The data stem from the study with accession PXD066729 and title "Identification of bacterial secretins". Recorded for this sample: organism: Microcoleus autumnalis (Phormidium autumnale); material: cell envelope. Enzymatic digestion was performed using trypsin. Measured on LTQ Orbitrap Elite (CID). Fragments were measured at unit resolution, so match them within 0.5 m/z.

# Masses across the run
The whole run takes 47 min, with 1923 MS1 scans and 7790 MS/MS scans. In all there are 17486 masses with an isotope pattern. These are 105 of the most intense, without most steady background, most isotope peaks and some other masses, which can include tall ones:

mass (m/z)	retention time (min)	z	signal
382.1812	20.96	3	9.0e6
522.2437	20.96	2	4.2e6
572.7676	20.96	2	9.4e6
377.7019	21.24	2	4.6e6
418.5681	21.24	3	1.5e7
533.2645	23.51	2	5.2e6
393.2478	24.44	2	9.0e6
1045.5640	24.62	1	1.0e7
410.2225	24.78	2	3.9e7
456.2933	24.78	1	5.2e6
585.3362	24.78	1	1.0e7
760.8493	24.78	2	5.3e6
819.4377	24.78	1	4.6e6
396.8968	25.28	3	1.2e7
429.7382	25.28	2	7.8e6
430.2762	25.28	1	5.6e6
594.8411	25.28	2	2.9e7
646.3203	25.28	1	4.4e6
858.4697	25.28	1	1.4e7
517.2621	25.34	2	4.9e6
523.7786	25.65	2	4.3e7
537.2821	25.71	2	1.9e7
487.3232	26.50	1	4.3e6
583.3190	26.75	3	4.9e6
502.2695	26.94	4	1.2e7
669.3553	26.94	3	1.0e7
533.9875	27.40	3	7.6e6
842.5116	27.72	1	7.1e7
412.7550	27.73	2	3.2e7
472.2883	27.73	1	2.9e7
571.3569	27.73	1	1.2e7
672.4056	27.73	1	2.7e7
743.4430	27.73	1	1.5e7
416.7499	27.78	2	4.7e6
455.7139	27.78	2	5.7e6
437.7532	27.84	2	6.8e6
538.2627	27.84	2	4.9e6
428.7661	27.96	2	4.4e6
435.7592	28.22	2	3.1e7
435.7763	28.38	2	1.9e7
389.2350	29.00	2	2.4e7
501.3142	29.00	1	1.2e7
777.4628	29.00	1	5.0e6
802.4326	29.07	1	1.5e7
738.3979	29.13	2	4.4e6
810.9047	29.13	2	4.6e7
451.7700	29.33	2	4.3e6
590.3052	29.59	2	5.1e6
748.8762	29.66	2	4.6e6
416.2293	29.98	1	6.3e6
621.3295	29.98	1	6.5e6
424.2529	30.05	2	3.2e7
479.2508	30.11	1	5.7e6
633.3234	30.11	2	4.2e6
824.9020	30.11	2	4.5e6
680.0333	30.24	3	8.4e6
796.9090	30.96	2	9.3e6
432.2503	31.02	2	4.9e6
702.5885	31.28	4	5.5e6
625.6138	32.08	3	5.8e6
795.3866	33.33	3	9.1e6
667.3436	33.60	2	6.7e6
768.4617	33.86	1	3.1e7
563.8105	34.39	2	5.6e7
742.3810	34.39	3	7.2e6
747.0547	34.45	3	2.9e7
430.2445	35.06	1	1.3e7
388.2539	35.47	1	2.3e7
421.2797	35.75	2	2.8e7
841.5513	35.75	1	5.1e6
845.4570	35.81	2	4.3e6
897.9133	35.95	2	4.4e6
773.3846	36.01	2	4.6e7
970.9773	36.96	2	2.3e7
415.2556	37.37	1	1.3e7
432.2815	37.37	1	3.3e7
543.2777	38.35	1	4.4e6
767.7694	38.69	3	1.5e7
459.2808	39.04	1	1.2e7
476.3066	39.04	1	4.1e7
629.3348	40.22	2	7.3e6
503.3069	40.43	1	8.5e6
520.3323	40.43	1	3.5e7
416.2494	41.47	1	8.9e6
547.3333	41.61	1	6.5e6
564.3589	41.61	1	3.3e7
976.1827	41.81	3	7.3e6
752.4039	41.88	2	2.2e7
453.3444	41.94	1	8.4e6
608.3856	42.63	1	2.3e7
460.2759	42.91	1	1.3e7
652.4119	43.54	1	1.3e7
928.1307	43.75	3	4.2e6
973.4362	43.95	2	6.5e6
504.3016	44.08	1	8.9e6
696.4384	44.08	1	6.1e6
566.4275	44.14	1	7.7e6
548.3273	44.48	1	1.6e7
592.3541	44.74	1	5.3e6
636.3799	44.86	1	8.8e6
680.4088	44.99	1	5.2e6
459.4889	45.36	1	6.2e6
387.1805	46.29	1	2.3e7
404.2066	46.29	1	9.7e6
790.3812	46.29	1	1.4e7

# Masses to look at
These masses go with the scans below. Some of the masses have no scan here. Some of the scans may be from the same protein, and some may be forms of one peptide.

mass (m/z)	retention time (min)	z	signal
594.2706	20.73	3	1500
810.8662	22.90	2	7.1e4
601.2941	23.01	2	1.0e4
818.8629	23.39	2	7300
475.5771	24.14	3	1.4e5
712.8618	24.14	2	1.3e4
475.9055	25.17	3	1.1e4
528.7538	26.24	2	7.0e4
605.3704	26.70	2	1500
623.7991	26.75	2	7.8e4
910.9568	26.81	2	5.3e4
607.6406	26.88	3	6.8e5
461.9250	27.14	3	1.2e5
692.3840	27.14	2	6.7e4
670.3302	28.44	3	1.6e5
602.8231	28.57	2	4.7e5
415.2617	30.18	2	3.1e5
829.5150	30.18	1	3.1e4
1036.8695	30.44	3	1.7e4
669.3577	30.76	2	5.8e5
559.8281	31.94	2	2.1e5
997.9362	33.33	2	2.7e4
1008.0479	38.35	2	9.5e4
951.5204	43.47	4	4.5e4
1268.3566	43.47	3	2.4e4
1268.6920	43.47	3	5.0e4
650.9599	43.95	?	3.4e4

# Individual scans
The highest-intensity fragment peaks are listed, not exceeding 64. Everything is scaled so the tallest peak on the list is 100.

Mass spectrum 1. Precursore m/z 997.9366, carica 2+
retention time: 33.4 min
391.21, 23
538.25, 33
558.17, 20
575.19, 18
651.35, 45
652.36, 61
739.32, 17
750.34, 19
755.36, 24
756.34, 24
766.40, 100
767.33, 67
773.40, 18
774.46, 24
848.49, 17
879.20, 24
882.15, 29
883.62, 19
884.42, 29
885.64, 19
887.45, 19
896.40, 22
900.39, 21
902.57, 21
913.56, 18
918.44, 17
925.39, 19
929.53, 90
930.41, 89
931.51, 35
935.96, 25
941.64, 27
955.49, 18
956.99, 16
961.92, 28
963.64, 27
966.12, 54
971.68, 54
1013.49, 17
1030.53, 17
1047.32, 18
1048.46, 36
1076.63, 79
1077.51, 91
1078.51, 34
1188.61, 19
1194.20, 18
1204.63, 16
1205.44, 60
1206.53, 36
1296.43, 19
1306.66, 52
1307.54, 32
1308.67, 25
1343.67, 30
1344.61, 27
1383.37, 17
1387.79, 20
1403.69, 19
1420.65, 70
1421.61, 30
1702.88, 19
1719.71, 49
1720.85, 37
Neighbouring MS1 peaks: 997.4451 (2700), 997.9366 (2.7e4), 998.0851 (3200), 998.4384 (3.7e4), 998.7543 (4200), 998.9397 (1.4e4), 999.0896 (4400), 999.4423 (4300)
Match: FGAGNQNTQFYDNFN(deam)TR
Reliability: probable, 85%
Other contenders: FGAGNQNTQFYDN(deam)FNTR (unlikely, 5%)
Protein: DUF1302 domain-containing protein (MXAN_2659, Q1D8Z5, Myxococcus xanthus)
Peak assignments (best match):
- 391.21: y_3
- 538.25: y_4
- 558.17: b_6-NH3
- 575.19: b_6
- 652.36: y_5
- 750.34: y_6-NH3
- 773.40: b_8-NH3
- 900.39: b_9-H2O
- 918.44: b_9
- 930.41: y_7
- 931.51: y_7 isotope
- 1048.46: b_10-NH3
- 1077.51: y_8
- 1078.51: y_8 isotope
- 1188.61: y_9-NH3
- 1205.44: y_9
- 1206.53: y_9 isotope
- 1306.66: y_10
- 1307.54: y_10 isotope
- 1343.67: b_12
- 1344.61: b_12 isotope
- 1403.69: y_11-NH3
- 1420.65: y_11
- 1421.61: y_11 isotope
- 1719.71: y_14
- 1720.85: y_14 isotope

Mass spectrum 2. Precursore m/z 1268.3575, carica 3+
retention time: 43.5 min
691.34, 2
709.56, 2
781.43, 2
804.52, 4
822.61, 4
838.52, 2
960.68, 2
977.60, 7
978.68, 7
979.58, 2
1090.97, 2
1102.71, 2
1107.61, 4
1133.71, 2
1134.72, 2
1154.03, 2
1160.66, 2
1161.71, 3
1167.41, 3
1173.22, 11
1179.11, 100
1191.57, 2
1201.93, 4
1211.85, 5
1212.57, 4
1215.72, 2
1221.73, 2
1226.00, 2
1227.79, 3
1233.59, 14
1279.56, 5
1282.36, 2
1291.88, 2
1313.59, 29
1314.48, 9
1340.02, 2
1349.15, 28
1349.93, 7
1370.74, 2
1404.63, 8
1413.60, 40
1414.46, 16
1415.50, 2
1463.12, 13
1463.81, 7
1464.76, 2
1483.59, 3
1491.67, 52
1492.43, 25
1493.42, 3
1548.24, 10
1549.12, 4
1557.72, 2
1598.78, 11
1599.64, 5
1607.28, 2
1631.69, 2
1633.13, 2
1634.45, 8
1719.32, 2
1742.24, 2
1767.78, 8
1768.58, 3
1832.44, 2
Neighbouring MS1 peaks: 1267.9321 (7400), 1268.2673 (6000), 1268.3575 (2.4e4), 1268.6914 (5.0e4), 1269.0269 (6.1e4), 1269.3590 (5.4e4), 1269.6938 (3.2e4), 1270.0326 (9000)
Match: GLVPGLATLGVEAPVNAAGVSGQIVYHVGVPVGTSVDFR
Reliability: probable, 90%
Protein: DUF1302 domain-containing protein (MXAN_2659, Q1D8Z5, Myxococcus xanthus)
Peak assignments:
- 822.61: b_9
- 977.60: y_9
- 978.68: b_11
- 979.58: b_11 isotope
- 1107.61: b_12
- 1133.71: y_11
- 1134.72: y_11 isotope
- 1160.66: b_13-H2O
- 1179.11: y_36 3+
- 1211.85: y_37 3+
- 1313.59: y_26 2+
- 1349.15: y_27 2+
- 1413.60: y_28 2+
- 1463.12: y_29 2+
- 1491.67: y_30 2+
- 1548.24: y_31 2+
- 1598.78: y_32 2+
- 1767.78: y_36 2+

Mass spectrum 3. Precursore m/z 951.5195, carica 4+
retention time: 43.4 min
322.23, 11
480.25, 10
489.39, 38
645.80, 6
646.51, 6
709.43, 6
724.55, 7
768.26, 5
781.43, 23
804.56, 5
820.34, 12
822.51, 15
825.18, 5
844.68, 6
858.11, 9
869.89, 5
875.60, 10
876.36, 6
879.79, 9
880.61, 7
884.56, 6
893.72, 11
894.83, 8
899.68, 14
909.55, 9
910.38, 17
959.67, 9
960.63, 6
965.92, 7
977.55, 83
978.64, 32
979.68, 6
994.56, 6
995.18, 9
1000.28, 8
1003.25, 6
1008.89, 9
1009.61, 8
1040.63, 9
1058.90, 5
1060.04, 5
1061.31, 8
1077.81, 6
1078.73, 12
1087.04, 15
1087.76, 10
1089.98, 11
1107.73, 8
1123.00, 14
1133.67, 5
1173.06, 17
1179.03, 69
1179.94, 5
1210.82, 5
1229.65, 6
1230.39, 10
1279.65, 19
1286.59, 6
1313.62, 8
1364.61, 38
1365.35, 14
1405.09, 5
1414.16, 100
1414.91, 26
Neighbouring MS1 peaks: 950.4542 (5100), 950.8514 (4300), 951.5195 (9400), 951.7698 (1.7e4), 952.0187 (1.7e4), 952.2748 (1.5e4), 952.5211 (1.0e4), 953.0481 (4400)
Same neutral mass as scan 2, at another charge and at about the same time. Recurring here: that scan's b_9, b_12, y_9, y_11, y_26 2+ and y_36 3+.
Match: GLVPGLATLGVEAPVNAAGVSGQIVYHVGVPVGTSVDFR
Reliability: confident, 98%
Protein: DUF1302 domain-containing protein (MXAN_2659, Q1D8Z5, Myxococcus xanthus)
Peak assignments:
- 322.23: y_2
- 489.39: y_9 2+
- 709.43: b_8
- 724.55: y_6
- 781.43: y_7
- 804.56: b_9-H2O
- 822.51: b_9
- 844.68: b_19 2+
- 899.68: y_27 3+
- 977.55: y_9
- 994.56: y_30 3+
- 1000.28: y_19-H2O 2+
- 1008.89: y_19 2+
- 1077.81: b_24-H2O 2+
- 1087.04: y_21 2+ or b_24 2+
- 1107.73: b_12
- 1123.00: y_22 2+
- 1133.67: y_11
- 1179.03: y_36 3+
- 1313.62: y_26 2+
- 1364.61: b_29 2+
- 1414.16: b_30 2+

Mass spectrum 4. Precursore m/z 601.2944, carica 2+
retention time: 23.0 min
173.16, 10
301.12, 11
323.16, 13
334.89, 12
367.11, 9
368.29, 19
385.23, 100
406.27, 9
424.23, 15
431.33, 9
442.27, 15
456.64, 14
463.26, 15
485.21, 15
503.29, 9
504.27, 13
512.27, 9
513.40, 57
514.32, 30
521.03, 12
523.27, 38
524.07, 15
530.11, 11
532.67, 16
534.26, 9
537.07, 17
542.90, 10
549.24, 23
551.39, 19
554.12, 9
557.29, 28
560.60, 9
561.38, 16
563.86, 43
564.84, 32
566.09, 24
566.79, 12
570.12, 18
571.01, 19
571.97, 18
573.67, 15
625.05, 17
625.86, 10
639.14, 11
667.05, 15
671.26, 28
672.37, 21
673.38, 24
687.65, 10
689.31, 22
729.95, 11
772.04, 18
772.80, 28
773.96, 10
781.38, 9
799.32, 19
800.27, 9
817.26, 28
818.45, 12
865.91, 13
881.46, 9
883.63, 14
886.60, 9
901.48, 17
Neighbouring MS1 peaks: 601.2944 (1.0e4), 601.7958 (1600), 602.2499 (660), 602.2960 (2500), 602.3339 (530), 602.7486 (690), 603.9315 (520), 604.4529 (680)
Match: GGDAETASGAPLR
Reliability: confident, 99%
Protein: Cytochrome c (MXAN_1569, Q1DC02, Myxococcus xanthus)
Peak assignments:
- 301.12: b_4
- 385.23: y_3
- 513.40: y_5
- 563.86: y_12-H2O 2+
- 671.26: y_7 or b_8-H2O
- 689.31: b_8
- 799.32: b_10-H2O
- 800.27: b_10-H2O isotope
- 817.26: b_10
- 818.45: b_10 isotope
- 901.48: y_9

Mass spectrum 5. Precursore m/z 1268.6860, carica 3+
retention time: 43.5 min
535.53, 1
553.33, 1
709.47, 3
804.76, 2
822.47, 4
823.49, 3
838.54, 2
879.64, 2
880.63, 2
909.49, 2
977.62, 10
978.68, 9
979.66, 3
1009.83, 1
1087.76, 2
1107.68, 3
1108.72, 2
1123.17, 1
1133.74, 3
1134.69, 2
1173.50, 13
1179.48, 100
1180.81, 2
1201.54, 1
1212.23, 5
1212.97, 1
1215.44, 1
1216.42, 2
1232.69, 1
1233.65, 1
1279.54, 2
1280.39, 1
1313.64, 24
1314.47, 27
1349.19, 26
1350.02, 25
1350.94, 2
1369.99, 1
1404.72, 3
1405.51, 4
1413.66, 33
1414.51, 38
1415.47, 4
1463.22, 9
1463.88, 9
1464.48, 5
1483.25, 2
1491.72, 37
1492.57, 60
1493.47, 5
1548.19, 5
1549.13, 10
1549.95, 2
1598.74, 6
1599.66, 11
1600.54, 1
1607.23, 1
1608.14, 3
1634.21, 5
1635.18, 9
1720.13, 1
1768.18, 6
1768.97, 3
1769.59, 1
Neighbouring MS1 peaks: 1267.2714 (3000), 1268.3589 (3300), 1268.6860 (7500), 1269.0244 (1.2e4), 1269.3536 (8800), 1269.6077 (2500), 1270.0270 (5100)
Against scan 2, the neutral mass is about 0.99 Da heavier. The peaks in common include scan 2's y_26 2+, y_27 2+, y_28 2+, y_30 2+, y_31 2+, y_32 2+, y_36 2+ and y_37 3+.
Match: GLVPGLATLGVEAPVNAAGVSGQ(deam)IVYHVGVPVGTSVDFR
Reliability: likely, 80%
Protein: DUF1302 domain-containing protein (MXAN_2659, Q1D8Z5, Myxococcus xanthus), if the peptide is right
Peak assignments:
- 709.47: b_8
- 822.47: b_9
- 823.49: b_9 isotope
- 977.62: y_9
- 1107.68: b_12
- 1108.72: b_12 isotope
- 1133.74: y_11
- 1134.69: y_11 isotope
- 1212.23: y_37 3+
- 1313.64: y_26 2+
- 1349.19: y_27 2+
- 1404.72: y_28-H2O 2+
- 1413.66: y_28 2+
- 1414.51: b_30 2+
- 1463.22: y_29 2+ or b_31 2+
- 1491.72: y_30 2+
- 1548.19: y_31 2+
- 1598.74: y_32 2+
- 1634.21: y_33 2+
- 1635.18: b_35 2+
- 1768.18: y_36 2+

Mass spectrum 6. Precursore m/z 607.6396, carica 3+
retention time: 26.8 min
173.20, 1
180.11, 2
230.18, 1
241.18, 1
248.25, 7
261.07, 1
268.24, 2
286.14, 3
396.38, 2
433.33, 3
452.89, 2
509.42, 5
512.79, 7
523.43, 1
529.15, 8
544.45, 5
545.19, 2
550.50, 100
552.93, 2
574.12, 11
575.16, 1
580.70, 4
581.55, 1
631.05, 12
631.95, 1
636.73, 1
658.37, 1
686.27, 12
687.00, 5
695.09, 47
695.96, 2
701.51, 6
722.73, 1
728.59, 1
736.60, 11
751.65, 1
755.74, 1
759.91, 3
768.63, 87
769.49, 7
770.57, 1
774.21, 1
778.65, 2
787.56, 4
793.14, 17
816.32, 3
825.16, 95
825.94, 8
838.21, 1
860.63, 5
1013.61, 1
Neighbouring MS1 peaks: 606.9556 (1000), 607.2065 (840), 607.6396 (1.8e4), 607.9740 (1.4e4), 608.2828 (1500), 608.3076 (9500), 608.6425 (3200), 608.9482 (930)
Match: TALM(ox)QNELIREEETK
Reliability: confident, 99%
Protein: DUF1302 domain-containing protein (MXAN_2659, Q1D8Z5, Myxococcus xanthus)
Peak assignments:
- 248.25: y_2
- 268.24: b_3-H2O
- 286.14: b_3
- 433.33: b_4
- 452.89: y_7 2+
- 509.42: y_8 2+
- 512.79: y_12 3+
- 550.50: y_13 3+
- 574.12: y_9 2+
- 631.05: y_10 2+
- 686.27: y_11-H2O 2+ or y_11-NH3 2+
- 695.09: y_11 2+
- 768.63: y_12 2+
- 778.65: b_13-H2O 2+
- 787.56: b_13 2+
- 825.16: y_13 2+
- 860.63: y_14 2+

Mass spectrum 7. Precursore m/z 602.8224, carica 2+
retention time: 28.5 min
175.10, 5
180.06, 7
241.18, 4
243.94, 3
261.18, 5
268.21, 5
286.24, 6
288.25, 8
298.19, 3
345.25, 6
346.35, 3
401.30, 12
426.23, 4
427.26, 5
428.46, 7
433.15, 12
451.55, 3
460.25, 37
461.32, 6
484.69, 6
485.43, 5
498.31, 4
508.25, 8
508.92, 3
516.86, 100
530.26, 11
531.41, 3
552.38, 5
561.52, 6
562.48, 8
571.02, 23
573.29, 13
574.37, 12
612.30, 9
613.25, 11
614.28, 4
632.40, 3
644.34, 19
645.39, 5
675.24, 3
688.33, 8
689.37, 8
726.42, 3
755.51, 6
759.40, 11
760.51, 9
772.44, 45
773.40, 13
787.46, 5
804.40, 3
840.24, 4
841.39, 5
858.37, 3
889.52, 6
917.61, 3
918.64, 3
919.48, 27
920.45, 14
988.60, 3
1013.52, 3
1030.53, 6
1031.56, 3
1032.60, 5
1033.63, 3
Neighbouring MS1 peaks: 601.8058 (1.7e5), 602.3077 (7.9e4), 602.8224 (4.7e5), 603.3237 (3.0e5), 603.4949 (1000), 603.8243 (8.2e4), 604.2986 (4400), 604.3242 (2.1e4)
Compared with scan 6, this peptide measures about 616.27 Da lighter. Shared peaks include that scan's b_3 and b_4. Moved by the same mass, divided by the ion's charge: that scan's y_12 2+ to 460.25 (y_7 2+ here), y_13 2+ to 516.86 (y_8 2+ here), y_14 2+ to 552.38 (y_9 2+ here).
Match: TALM(ox)QNELIR
Reliability: confident, 99%
Protein: DUF1302 domain-containing protein (MXAN_2659, Q1D8Z5, Myxococcus xanthus)
Peak assignments:
- 175.10: y_1
- 268.21: b_3-H2O
- 286.24: b_3
- 288.25: y_2
- 401.30: y_3
- 433.15: b_4
- 460.25: y_7 2+
- 516.86: y_8 2+
- 530.26: y_4
- 531.41: y_4 isotope
- 552.38: y_9 2+
- 644.34: y_5
- 645.39: y_5 isotope
- 675.24: b_6
- 755.51: y_6-NH3
- 772.44: y_6
- 773.40: y_6 isotope
- 804.40: b_7
- 919.48: y_7
- 920.45: y_7 isotope
- 1013.52: b_9-NH3
- 1030.53: b_9
- 1031.56: b_9 isotope
- 1032.60: y_8
- 1033.63: y_8 isotope

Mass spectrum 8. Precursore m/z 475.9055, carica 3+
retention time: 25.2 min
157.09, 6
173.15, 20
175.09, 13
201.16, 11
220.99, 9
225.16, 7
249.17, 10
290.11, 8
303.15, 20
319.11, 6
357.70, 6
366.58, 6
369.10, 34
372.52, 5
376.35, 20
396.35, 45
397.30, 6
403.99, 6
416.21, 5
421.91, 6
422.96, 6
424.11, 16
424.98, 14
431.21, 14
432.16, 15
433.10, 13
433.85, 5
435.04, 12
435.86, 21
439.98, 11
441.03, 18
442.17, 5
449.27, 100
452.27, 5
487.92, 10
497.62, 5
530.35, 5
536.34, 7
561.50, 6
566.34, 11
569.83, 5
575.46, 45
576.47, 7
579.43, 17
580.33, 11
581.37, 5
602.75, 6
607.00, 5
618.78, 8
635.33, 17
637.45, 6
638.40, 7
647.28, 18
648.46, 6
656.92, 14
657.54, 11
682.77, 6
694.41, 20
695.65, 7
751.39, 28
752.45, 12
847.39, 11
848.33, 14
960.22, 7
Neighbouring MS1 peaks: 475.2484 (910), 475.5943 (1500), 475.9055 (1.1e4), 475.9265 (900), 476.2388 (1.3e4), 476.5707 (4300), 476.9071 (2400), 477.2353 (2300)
Match: LYKN(deam)DPDIYQR
Reliability: probable, 95%
Protein: DUF1302 domain-containing protein (MXAN_2659, Q1D8Z5, Myxococcus xanthus)
Peak assignments:
- 157.09: y_1-H2O
- 175.09: y_1
- 249.17: a_2
- 303.15: y_2
- 357.70: b_6-H2O 2+
- 396.35: y_6 2+
- 424.11: b_7 2+
- 449.27: y_3-NH3
- 566.34: y_9-H2O 2+
- 575.46: y_9 2+
- 579.43: y_4
- 635.33: b_5
- 656.92: y_10 2+
- 694.41: y_5
- 847.39: b_7

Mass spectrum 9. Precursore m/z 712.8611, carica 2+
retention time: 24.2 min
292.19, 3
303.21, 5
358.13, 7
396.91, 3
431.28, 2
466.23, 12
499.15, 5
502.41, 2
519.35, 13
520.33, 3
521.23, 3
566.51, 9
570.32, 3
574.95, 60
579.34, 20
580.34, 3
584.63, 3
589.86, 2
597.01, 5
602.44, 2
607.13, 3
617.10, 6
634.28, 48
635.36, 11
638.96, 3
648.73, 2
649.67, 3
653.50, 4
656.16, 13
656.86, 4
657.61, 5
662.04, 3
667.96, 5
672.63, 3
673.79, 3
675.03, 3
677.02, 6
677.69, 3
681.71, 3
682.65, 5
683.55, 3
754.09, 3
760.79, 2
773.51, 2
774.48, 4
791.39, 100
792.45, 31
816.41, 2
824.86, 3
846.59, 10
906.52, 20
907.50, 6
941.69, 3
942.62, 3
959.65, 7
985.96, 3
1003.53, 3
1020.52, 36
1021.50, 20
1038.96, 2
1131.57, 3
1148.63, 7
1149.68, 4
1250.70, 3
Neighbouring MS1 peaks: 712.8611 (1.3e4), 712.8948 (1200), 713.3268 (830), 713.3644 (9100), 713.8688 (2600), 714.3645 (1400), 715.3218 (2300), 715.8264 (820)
Match: LYKNDPDIYQR
Reliability: confident, 99%
Protein: DUF1302 domain-containing protein (MXAN_2659, Q1D8Z5, Myxococcus xanthus)
Peak assignments:
- 303.21: y_2
- 466.23: y_3
- 519.35: b_4
- 520.33: b_4 isotope
- 574.95: y_9 2+
- 579.34: y_4
- 580.34: y_4 isotope
- 634.28: b_5
- 635.36: b_5 isotope
- 656.16: y_10 2+
- 773.51: y_6-H2O
- 774.48: y_6-NH3
- 791.39: y_6
- 792.45: y_6 isotope
- 846.59: b_7
- 906.52: y_7
- 907.50: y_7 isotope
- 942.62: b_8-NH3
- 959.65: b_8
- 1003.53: y_8-NH3
- 1020.52: y_8
- 1021.50: y_8 isotope
- 1131.57: y_9-NH3
- 1148.63: y_9
- 1149.68: y_9 isotope
- 1250.70: b_10

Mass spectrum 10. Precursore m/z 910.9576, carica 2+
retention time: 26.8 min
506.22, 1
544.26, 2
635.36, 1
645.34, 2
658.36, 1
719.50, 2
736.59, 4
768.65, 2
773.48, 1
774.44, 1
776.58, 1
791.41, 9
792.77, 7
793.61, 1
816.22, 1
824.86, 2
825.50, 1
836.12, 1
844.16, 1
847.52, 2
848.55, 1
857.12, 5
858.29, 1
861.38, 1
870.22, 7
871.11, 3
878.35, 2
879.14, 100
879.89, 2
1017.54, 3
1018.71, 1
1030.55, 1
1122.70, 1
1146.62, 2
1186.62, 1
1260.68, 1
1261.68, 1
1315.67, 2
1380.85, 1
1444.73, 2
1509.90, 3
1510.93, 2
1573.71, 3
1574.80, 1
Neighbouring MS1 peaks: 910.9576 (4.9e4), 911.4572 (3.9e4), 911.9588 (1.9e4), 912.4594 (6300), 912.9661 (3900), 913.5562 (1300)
Compared with scan 7, this peptide measures about 616.27 Da heavier. Shared peaks include that scan's b_9. Shifted by that mass, divided by the ion's charge: that scan's y_1 to 791.41 (y_6 here), y_3 to 1017.54 (y_8 here), y_4 to 1146.62 (y_9 here), y_7 2+ to 768.65 (y_12 2+ here), y_8 2+ to 824.86 (y_13 2+ here).
Match: TALM(ox)QNELIREEETK
Reliability: probable, 90%
Protein: DUF1302 domain-containing protein (MXAN_2659, Q1D8Z5, Myxococcus xanthus)
Peak assignments:
- 506.22: y_4
- 768.65: y_12 2+
- 791.41: y_6
- 824.86: y_13 2+
- 1017.54: y_8
- 1018.71: y_8 isotope
- 1030.55: b_9
- 1146.62: y_9
- 1186.62: b_10
- 1315.67: b_11
- 1444.73: b_12
- 1573.71: b_13
- 1574.80: b_13 isotope

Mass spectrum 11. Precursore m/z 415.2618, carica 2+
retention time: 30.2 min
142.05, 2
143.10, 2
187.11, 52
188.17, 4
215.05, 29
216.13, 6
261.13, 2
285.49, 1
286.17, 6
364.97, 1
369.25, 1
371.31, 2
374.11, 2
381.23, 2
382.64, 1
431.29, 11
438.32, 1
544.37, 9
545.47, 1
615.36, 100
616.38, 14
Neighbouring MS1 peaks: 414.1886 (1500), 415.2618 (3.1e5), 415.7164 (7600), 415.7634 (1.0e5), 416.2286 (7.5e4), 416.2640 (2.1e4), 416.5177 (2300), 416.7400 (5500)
Match: TIALGIGGK
Reliability: confident, 98%
Protein: Lipoprotein (MXAN_4984, Q1D2I3, Myxococcus xanthus)
Peak assignments:
- 187.11: a_2
- 215.05: b_2
- 261.13: y_3
- 286.17: b_3
- 431.29: y_5
- 544.37: y_6
- 545.47: y_6 isotope
- 615.36: y_7
- 616.38: y_7 isotope

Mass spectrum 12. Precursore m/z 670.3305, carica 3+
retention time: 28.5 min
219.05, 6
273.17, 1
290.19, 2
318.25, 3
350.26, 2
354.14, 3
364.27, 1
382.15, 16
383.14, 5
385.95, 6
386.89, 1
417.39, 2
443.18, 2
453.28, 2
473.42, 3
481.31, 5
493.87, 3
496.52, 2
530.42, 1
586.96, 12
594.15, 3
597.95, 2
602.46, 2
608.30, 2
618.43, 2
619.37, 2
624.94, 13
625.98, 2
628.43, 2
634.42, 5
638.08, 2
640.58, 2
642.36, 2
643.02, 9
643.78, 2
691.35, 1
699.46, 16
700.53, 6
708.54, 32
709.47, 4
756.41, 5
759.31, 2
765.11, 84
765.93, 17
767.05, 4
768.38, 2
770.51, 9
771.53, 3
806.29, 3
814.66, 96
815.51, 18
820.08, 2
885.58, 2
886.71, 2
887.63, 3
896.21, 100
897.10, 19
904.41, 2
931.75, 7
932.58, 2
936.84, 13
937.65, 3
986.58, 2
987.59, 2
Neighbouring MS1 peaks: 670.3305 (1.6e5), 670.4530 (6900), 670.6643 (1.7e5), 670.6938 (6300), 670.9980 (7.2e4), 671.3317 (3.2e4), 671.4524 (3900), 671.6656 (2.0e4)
Match: M(ox)AYVLNEGETDAPEGLKR
Reliability: probable, 90%
Protein: Lipoprotein (MXAN_4984, Q1D2I3, Myxococcus xanthus)
Peak assignments:
- 219.05: b_2
- 350.26: y_6 2+
- 354.14: a_3
- 382.15: b_3
- 383.14: b_3 isotope
- 473.42: y_4
- 481.31: b_4
- 493.87: y_9 2+
- 586.96: y_11 2+
- 642.36: y_12-H2O 2+
- 699.46: y_6
- 700.53: y_6 isotope
- 708.54: y_13 2+
- 765.11: y_14 2+
- 770.51: y_7
- 771.53: y_7 isotope
- 814.66: y_15 2+
- 885.58: y_8
- 896.21: y_16 2+
- 931.75: y_17 2+
- 986.58: y_9
- 987.59: y_9 isotope

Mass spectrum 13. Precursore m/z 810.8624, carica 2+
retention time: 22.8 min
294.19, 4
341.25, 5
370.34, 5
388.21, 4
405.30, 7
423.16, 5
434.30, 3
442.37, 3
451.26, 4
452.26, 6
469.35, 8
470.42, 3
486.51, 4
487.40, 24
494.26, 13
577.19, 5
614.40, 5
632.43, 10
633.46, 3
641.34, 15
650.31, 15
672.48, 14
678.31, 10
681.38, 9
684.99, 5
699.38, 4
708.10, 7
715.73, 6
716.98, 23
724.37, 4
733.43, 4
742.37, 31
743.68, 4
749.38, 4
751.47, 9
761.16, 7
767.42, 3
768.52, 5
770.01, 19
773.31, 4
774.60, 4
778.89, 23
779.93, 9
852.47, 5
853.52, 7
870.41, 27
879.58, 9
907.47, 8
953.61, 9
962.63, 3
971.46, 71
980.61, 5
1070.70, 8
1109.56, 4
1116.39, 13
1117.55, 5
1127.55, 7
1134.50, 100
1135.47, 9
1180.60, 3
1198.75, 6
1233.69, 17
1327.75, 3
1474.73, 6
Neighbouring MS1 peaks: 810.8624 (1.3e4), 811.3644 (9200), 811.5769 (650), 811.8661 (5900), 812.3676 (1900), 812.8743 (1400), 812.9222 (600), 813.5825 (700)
Match: TSAQVYTQTM(ox)AEM(ox)K
Reliability: probable, 90%
Protein: Lipoprotein (MXAN_4984, Q1D2I3, Myxococcus xanthus)
Peak assignments:
- 294.19: y_2
- 370.34: b_4-H2O
- 388.21: b_4
- 405.30: y_3-H2O
- 423.16: y_3
- 469.35: b_5-H2O
- 487.40: b_5
- 494.26: y_4
- 632.43: b_6-H2O
- 641.34: y_5
- 650.31: b_6
- 672.48: y_11-H2O 2+
- 681.38: y_11 2+
- 716.98: y_12 2+
- 724.37: y_6-H2O
- 733.43: b_7-H2O
- 742.37: y_6
- 751.47: b_7
- 852.47: y_7-H2O
- 870.41: y_7
- 879.58: b_8
- 962.63: b_9-H2O
- 971.46: y_8
- 980.61: b_9
- 1109.56: b_10-H2O
- 1127.55: b_10
- 1134.50: y_9
- 1135.47: y_9 isotope
- 1180.60: b_11-H2O
- 1233.69: y_10
- 1327.75: b_12
- 1474.73: b_13

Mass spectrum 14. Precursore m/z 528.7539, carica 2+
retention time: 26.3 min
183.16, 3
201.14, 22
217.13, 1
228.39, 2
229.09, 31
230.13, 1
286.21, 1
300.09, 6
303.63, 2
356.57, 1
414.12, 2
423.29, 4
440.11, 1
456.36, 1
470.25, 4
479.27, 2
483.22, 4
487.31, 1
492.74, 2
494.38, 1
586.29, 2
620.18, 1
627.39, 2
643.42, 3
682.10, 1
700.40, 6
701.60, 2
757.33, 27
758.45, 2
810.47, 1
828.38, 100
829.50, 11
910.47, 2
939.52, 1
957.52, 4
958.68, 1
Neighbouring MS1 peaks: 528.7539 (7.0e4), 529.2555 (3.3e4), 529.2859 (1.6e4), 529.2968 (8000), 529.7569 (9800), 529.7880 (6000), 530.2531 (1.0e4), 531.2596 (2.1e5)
Match: VEAGGGYFQ(deam)K
Reliability: probable, 95%
Protein: DUF1302 domain-containing protein (MXAN_2659, Q1D8Z5, Myxococcus xanthus)
Peak assignments:
- 201.14: a_2
- 229.09: b_2
- 300.09: b_3
- 423.29: y_3
- 470.25: y_9-H2O 2+
- 479.27: y_9 2+
- 643.42: y_5
- 700.40: y_6
- 701.60: y_6 isotope
- 757.33: y_7
- 758.45: y_7 isotope
- 828.38: y_8
- 829.50: y_8 isotope
- 957.52: y_9
- 958.68: y_9 isotope

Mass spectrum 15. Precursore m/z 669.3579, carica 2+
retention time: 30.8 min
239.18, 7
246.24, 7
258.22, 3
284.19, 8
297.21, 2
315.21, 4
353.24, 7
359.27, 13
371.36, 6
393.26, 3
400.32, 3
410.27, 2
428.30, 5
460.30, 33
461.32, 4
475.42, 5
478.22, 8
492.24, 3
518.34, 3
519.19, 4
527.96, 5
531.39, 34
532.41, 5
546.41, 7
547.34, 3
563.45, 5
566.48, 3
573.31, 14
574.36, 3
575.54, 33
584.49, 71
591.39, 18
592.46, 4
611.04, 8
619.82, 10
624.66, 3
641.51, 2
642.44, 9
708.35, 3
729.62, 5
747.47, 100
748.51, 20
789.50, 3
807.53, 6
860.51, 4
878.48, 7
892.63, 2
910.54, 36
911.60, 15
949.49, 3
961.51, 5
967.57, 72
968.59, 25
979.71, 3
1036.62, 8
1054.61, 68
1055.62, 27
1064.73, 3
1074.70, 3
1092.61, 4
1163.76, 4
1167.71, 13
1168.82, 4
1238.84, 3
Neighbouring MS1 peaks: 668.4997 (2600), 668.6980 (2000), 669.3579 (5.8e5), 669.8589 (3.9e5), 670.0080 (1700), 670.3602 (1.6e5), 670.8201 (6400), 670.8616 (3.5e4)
Match: VALSGYSEATLAR
Reliability: confident, 99%
Protein: Lipoprotein (MXAN_4984, Q1D2I3, Myxococcus xanthus)
Peak assignments:
- 246.24: y_2
- 284.19: b_3
- 353.24: b_4-H2O
- 359.27: y_3
- 371.36: b_4
- 400.32: a_5
- 410.27: b_5-H2O
- 428.30: b_5
- 460.30: y_4
- 461.32: y_4 isotope
- 527.96: y_10 2+
- 531.39: y_5
- 532.41: y_5 isotope
- 573.31: b_6-H2O
- 574.36: b_6-H2O isotope
- 575.54: y_11-H2O 2+
- 584.49: y_11 2+
- 591.39: b_6
- 592.46: b_6 isotope
- 619.82: y_12 2+
- 642.44: y_6-H2O
- 747.47: y_7
- 748.51: y_7 isotope
- 789.50: b_8-H2O
- 807.53: b_8
- 860.51: b_9-H2O
- 878.48: b_9
- 910.54: y_8
- 911.60: y_8 isotope
- 949.49: y_9-H2O
- 961.51: b_10-H2O
- 967.57: y_9
- 968.59: y_9 isotope
- 1036.62: y_10-H2O
- 1054.61: y_10
- 1055.62: y_10 isotope
- 1074.70: b_11-H2O
- 1092.61: b_11
- 1163.76: b_12
- 1167.71: y_11
- 1168.82: y_11 isotope
- 1238.84: y_12

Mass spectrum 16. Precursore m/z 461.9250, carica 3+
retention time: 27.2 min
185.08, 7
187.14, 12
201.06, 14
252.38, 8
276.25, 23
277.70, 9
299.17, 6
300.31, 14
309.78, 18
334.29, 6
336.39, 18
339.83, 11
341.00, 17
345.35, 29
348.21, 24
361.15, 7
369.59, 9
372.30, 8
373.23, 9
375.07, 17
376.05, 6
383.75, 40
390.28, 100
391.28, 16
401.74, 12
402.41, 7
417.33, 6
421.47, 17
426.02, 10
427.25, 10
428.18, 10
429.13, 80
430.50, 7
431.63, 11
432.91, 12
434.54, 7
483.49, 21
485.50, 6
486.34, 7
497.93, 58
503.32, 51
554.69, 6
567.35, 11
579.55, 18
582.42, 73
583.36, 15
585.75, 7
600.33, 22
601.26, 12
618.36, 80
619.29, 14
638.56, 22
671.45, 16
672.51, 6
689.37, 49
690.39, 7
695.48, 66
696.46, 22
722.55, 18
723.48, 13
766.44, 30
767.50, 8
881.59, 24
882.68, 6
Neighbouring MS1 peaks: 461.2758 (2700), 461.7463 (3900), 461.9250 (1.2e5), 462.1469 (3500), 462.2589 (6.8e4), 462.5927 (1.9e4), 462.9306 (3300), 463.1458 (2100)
Match: KPQEVLADLNTR
Reliability: confident, 99%
Protein: Lipoprotein (MXAN_4984, Q1D2I3, Myxococcus xanthus)
Peak assignments:
- 252.38: y_4 2+
- 276.25: y_2
- 309.78: y_5 2+
- 345.35: y_6 2+
- 348.21: b_6 2+
- 372.30: y_3-H2O
- 373.23: y_3-NH3
- 383.75: b_7 2+
- 390.28: y_3
- 391.28: y_3 isotope
- 401.74: y_7 2+
- 486.34: y_4-NH3
- 497.93: b_9 2+
- 503.32: y_4
- 582.42: b_5
- 583.36: b_5 isotope
- 600.33: y_5-H2O
- 618.36: y_5
- 619.29: y_5 isotope
- 671.45: y_6-H2O
- 672.51: y_6-H2O isotope
- 689.37: y_6
- 690.39: y_6 isotope
- 695.48: b_6
- 696.46: b_6 isotope
- 766.44: b_7
- 767.50: b_7 isotope
- 881.59: b_8
- 882.68: b_8 isotope

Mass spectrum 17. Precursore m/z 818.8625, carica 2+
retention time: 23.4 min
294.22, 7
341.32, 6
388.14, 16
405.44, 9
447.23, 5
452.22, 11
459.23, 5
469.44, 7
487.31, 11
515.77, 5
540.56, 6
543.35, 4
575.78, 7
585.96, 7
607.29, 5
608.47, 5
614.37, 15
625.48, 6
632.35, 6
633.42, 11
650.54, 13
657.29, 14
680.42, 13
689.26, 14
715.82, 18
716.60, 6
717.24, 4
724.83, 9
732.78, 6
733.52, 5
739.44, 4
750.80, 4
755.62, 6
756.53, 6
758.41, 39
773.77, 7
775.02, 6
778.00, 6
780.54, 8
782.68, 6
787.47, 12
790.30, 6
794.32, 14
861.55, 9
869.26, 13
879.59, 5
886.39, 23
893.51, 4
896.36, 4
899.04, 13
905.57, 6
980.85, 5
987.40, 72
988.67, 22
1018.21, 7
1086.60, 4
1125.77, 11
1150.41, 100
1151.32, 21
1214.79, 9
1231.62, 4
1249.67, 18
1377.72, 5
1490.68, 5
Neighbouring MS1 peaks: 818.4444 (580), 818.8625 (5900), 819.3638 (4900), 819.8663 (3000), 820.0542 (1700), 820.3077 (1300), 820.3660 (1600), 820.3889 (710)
Against scan 13, this peptide measures about 16.00 Da heavier. Recurring here: scan 13's b_4, b_5, b_6, b_8 and y_2. Moved by the same mass: that scan's b_13 to 1490.68, y_5 to 657.29, y_6 to 758.41, y_7 to 886.39, y_8 to 987.40.
Match: TSAQVYTQTM(diox)AEM(ox)K
Reliability: probable, 85%
Protein: Lipoprotein (MXAN_4984, Q1D2I3, Myxococcus xanthus)
Peak assignments:
- 294.22: y_2
- 388.14: b_4
- 459.23: a_5
- 469.44: b_5-H2O
- 487.31: b_5
- 575.78: y_9 2+
- 625.48: y_10 2+
- 632.35: b_6-H2O
- 633.42: b_6-NH3
- 650.54: b_6
- 657.29: y_5
- 680.42: y_11-H2O 2+
- 689.26: y_11 2+
- 715.82: y_12-H2O 2+
- 724.83: y_12 2+
- 733.52: b_7-H2O
- 758.41: y_6
- 861.55: b_8-H2O
- 869.26: y_7-NH3
- 879.59: b_8
- 886.39: y_7
- 987.40: y_8
- 1150.41: y_9
- 1151.32: y_9 isotope
- 1214.79: b_11
- 1231.62: y_10-H2O
- 1249.67: y_10
- 1377.72: y_11
- 1490.68: b_13

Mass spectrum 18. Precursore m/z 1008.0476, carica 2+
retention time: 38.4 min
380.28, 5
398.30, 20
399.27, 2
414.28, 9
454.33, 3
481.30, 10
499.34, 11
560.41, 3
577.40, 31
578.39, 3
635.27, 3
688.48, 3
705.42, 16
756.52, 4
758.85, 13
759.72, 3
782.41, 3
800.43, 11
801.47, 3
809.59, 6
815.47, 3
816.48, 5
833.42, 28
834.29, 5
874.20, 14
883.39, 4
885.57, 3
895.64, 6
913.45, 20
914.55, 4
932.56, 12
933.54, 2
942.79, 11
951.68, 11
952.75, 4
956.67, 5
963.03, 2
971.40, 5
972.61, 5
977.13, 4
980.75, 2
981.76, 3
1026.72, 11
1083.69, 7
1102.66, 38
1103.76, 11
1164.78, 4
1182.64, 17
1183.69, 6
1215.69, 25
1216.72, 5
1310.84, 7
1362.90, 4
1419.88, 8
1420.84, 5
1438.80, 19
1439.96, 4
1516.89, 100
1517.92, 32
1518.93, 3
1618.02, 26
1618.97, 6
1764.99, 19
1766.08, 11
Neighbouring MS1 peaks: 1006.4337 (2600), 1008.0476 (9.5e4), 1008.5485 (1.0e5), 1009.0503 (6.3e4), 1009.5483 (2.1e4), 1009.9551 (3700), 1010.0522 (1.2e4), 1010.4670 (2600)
Match: LHFTPGFIIGVQQPASFR
Reliability: possible, 50%
Other contenders: LHFTPGFILGVQQPASFR (possible, 50%)
Protein: DUF1302 domain-containing protein (MXAN_2659, Q1D8Z5, Myxococcus xanthus)
Peak assignments (best match):
- 380.28: b_3-H2O
- 398.30: b_3
- 399.27: b_3 isotope
- 481.30: b_4-H2O
- 499.34: b_4
- 560.41: y_5-NH3
- 577.40: y_5
- 635.27: b_6-H2O
- 688.48: y_6-NH3
- 705.42: y_6
- 758.85: y_14 2+
- 782.41: b_7-H2O
- 800.43: b_7
- 801.47: b_7 isotope
- 809.59: y_15 2+
- 815.47: y_7-H2O
- 816.48: y_7-NH3
- 833.42: y_7
- 834.29: y_7 isotope
- 874.20: y_16-H2O 2+
- 885.57: a_8
- 895.64: b_8-H2O
- 913.45: b_8
- 932.56: y_8
- 933.54: y_8 isotope
- 942.79: y_17-H2O 2+
- 951.68: y_17 2+
- 1026.72: b_9
- 1083.69: b_10
- 1102.66: y_10
- 1103.76: y_10 isotope
- 1164.78: b_11-H2O
- 1182.64: b_11
- 1183.69: b_11 isotope
- 1215.69: y_11
- 1216.72: y_11 isotope
- 1310.84: b_12
- 1362.90: y_12
- 1419.88: y_13
- 1438.80: b_13
- 1439.96: b_13 isotope
- 1516.89: y_14
- 1517.92: y_14 isotope
- 1618.02: y_15
- 1618.97: y_15 isotope
- 1764.99: y_16
- 1766.08: y_16 isotope

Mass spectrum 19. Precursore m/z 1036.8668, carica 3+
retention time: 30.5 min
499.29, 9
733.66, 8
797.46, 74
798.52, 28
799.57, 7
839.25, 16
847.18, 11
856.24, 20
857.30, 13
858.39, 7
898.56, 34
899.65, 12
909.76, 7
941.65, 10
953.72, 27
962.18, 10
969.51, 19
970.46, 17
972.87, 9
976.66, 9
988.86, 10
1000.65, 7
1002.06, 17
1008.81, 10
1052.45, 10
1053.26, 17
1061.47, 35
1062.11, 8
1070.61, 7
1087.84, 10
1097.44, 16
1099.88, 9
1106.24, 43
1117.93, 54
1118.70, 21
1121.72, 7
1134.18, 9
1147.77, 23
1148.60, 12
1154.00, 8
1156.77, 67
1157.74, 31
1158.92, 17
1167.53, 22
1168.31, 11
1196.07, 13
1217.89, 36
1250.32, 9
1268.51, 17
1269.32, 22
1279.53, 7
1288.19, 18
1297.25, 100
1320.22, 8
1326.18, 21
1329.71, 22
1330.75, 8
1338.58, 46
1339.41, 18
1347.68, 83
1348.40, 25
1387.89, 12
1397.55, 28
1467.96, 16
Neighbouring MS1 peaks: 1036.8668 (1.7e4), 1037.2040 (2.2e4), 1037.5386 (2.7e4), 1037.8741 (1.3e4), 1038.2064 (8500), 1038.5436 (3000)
Match: SASAVTGTTVISQGHPVQTQ(deam)STATPAGLAVNR
Reliability: likely, 65%
Other contenders: SASAVTGTTVISQGHPVQ(deam)TQSTATPAGLAVNR (unlikely, 30%)
Protein: Lipoprotein (MXAN_7199, Q1CWB1, Myxococcus xanthus)
Peak assignments (best match):
- 499.29: b_6-H2O
- 797.46: y_8
- 798.52: y_8 isotope
- 898.56: y_9
- 899.65: y_9 isotope
- 953.72: y_19 2+
- 969.51: y_10
- 976.66: b_20 2+
- 1061.47: y_21 2+ or b_22-H2O 2+
- 1070.61: y_11
- 1106.24: b_23 2+
- 1117.93: y_22 2+
- 1147.77: b_24-H2O 2+
- 1156.77: b_24 2+
- 1196.07: b_25-H2O 2+
- 1217.89: y_24 2+
- 1269.32: b_27 2+
- 1347.68: y_27 2+
- 1387.89: y_28-H2O 2+ or y_14
- 1467.96: b_31 2+

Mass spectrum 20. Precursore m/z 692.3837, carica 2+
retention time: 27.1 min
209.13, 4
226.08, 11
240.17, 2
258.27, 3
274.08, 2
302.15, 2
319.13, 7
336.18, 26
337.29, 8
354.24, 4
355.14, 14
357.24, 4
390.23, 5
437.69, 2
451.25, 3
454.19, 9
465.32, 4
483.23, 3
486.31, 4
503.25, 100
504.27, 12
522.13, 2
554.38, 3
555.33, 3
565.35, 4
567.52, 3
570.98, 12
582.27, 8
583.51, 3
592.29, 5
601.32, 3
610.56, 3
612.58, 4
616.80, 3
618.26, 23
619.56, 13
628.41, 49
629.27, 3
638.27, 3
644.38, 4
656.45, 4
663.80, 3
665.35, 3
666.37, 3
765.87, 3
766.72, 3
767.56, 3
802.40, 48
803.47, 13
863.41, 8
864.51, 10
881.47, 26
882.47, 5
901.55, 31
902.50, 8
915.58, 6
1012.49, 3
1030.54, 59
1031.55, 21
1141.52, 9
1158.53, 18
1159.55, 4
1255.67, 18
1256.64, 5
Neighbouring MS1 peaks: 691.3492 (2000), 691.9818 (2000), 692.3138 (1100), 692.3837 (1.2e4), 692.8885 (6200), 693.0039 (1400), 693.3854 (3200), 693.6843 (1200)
Same neutral mass as scan 16, in a different charge state and at about the same time. The peaks in common include that scan's b_5, b_8, y_3, y_4 and y_5.
Match: KPQEVLADLNTR
Reliability: confident, 99%
Protein: Lipoprotein (MXAN_4984, Q1D2I3, Myxococcus xanthus)
Peak assignments:
- 209.13: b_2-NH3
- 226.08: b_2
- 336.18: b_3-H2O
- 354.24: b_3
- 390.23: y_3
- 451.25: y_8 2+
- 465.32: b_4-H2O
- 483.23: b_4
- 486.31: y_4-NH3
- 503.25: y_4
- 504.27: y_4 isotope
- 554.38: a_5
- 565.35: b_5-NH3
- 570.98: y_10-H2O 2+
- 582.27: b_5
- 601.32: y_5-NH3
- 618.26: y_5
- 619.56: y_11-H2O 2+
- 628.41: y_11 2+
- 802.40: y_7
- 803.47: y_7 isotope
- 863.41: b_8-H2O
- 864.51: b_8-NH3
- 881.47: b_8
- 882.47: b_8 isotope
- 901.55: y_8
- 902.50: y_8 isotope
- 1012.49: y_9-H2O
- 1030.54: y_9
- 1031.55: y_9 isotope
- 1141.52: y_10-NH3
- 1158.53: y_10
- 1159.55: y_10 isotope
- 1255.67: y_11
- 1256.64: y_11 isotope

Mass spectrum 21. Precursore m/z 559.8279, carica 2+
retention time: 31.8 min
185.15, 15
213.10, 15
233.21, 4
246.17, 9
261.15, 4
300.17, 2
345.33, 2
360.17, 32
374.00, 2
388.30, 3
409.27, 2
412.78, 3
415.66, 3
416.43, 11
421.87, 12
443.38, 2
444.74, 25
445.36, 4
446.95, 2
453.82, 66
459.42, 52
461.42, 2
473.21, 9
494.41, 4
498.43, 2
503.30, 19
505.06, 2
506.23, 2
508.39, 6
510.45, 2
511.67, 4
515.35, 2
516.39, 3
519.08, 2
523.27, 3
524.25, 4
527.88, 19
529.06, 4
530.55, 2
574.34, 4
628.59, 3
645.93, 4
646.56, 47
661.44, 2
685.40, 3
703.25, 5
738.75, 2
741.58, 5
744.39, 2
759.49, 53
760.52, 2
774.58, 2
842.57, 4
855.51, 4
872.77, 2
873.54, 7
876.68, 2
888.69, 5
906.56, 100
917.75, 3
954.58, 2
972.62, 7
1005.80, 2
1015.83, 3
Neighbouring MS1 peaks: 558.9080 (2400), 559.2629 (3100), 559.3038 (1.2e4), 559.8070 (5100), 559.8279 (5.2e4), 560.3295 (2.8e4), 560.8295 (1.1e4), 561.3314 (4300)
Match: LVM(ox)LTEAVVK
Reliability: confident, 99%
Protein: Lipoprotein (MXAN_4984, Q1D2I3, Myxococcus xanthus)
Peak assignments:
- 185.15: a_2
- 213.10: b_2
- 246.17: y_2
- 345.33: y_3
- 360.17: b_3
- 416.43: y_4
- 444.74: y_8-H2O 2+
- 453.82: y_8 2+
- 473.21: b_4
- 503.30: y_9 2+
- 574.34: b_5
- 646.56: y_6
- 685.40: b_6-H2O
- 703.25: b_6
- 741.58: y_7-H2O
- 759.49: y_7
- 760.52: y_7 isotope
- 855.51: b_8-H2O
- 873.54: b_8
- 906.56: y_8
- 954.58: b_9-H2O
- 972.62: b_9

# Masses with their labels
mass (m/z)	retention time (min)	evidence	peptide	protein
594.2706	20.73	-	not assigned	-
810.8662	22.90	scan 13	TSAQVYTQTM(ox)AEM(ox)K	Lipoprotein (Q1D2I3)
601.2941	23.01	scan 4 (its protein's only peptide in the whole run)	GGDAETASGAPLR	Cytochrome c (Q1DC02) (rests on one peptide)
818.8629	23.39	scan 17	TSAQVYTQTM(diox)AEM(ox)K	Lipoprotein (Q1D2I3)
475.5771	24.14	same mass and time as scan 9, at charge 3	LYKNDPDIYQR	DUF1302 domain-containing protein (Q1D8Z5)
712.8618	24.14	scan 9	LYKNDPDIYQR	DUF1302 domain-containing protein (Q1D8Z5)
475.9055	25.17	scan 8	LYKN(deam)DPDIYQR	DUF1302 domain-containing protein (Q1D8Z5)
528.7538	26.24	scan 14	VEAGGGYFQ(deam)K	DUF1302 domain-containing protein (Q1D8Z5)
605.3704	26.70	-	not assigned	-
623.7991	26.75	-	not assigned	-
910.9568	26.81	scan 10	TALM(ox)QNELIREEETK	DUF1302 domain-containing protein (Q1D8Z5)
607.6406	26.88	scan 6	TALM(ox)QNELIREEETK	DUF1302 domain-containing protein (Q1D8Z5)
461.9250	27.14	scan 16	KPQEVLADLNTR	Lipoprotein (Q1D2I3)
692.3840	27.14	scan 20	KPQEVLADLNTR	Lipoprotein (Q1D2I3)
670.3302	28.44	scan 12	M(ox)AYVLNEGETDAPEGLKR	Lipoprotein (Q1D2I3)
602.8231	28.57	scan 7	TALM(ox)QNELIR	DUF1302 domain-containing protein (Q1D8Z5)
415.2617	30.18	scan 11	TIALGIGGK	Lipoprotein (Q1D2I3)
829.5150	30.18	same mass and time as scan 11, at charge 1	TIALGIGGK	Lipoprotein (Q1D2I3)
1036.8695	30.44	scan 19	SASAVTGTTVISQGHPVQTQ(deam)STATPAGLAVNR (site uncertain)	Lipoprotein (Q1CWB1)
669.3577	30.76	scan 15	VALSGYSEATLAR	Lipoprotein (Q1D2I3)
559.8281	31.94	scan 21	LVM(ox)LTEAVVK	Lipoprotein (Q1D2I3)
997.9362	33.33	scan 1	FGAGNQNTQFYDNFN(deam)TR (site uncertain)	DUF1302 domain-containing protein (Q1D8Z5)
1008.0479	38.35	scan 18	LHFTPGFIIGVQQPASFR (I or L uncertain)	DUF1302 domain-containing protein (Q1D8Z5)
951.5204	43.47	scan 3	GLVPGLATLGVEAPVNAAGVSGQIVYHVGVPVGTSVDFR	DUF1302 domain-containing protein (Q1D8Z5)
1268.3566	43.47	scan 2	GLVPGLATLGVEAPVNAAGVSGQIVYHVGVPVGTSVDFR	DUF1302 domain-containing protein (Q1D8Z5)
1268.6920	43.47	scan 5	GLVPGLATLGVEAPVNAAGVSGQ(deam)IVYHVGVPVGTSVDFR (uncertain)	DUF1302 domain-containing protein (Q1D8Z5), if the peptide is right
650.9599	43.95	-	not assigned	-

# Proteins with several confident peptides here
- Scans 1, 2, 3, 6, 7, 8, 9, 10, 14 and 18: 7 peptides of DUF1302 domain-containing protein (MXAN_2659, Q1D8Z5, Myxococcus xanthus). These scans cover residues 54-70, 192-206, 223-282 and 386-403 of its 511 residues. Scan 5 may belong here too.
- Scans 11, 12, 13, 15, 16, 17, 20 and 21: 6 peptides of Lipoprotein (MXAN_4984, Q1D2I3, Myxococcus xanthus). These scans cover residues 108-120, 130-141, 146-154, 206-215, 303-320 and 342-355 of its 472 residues.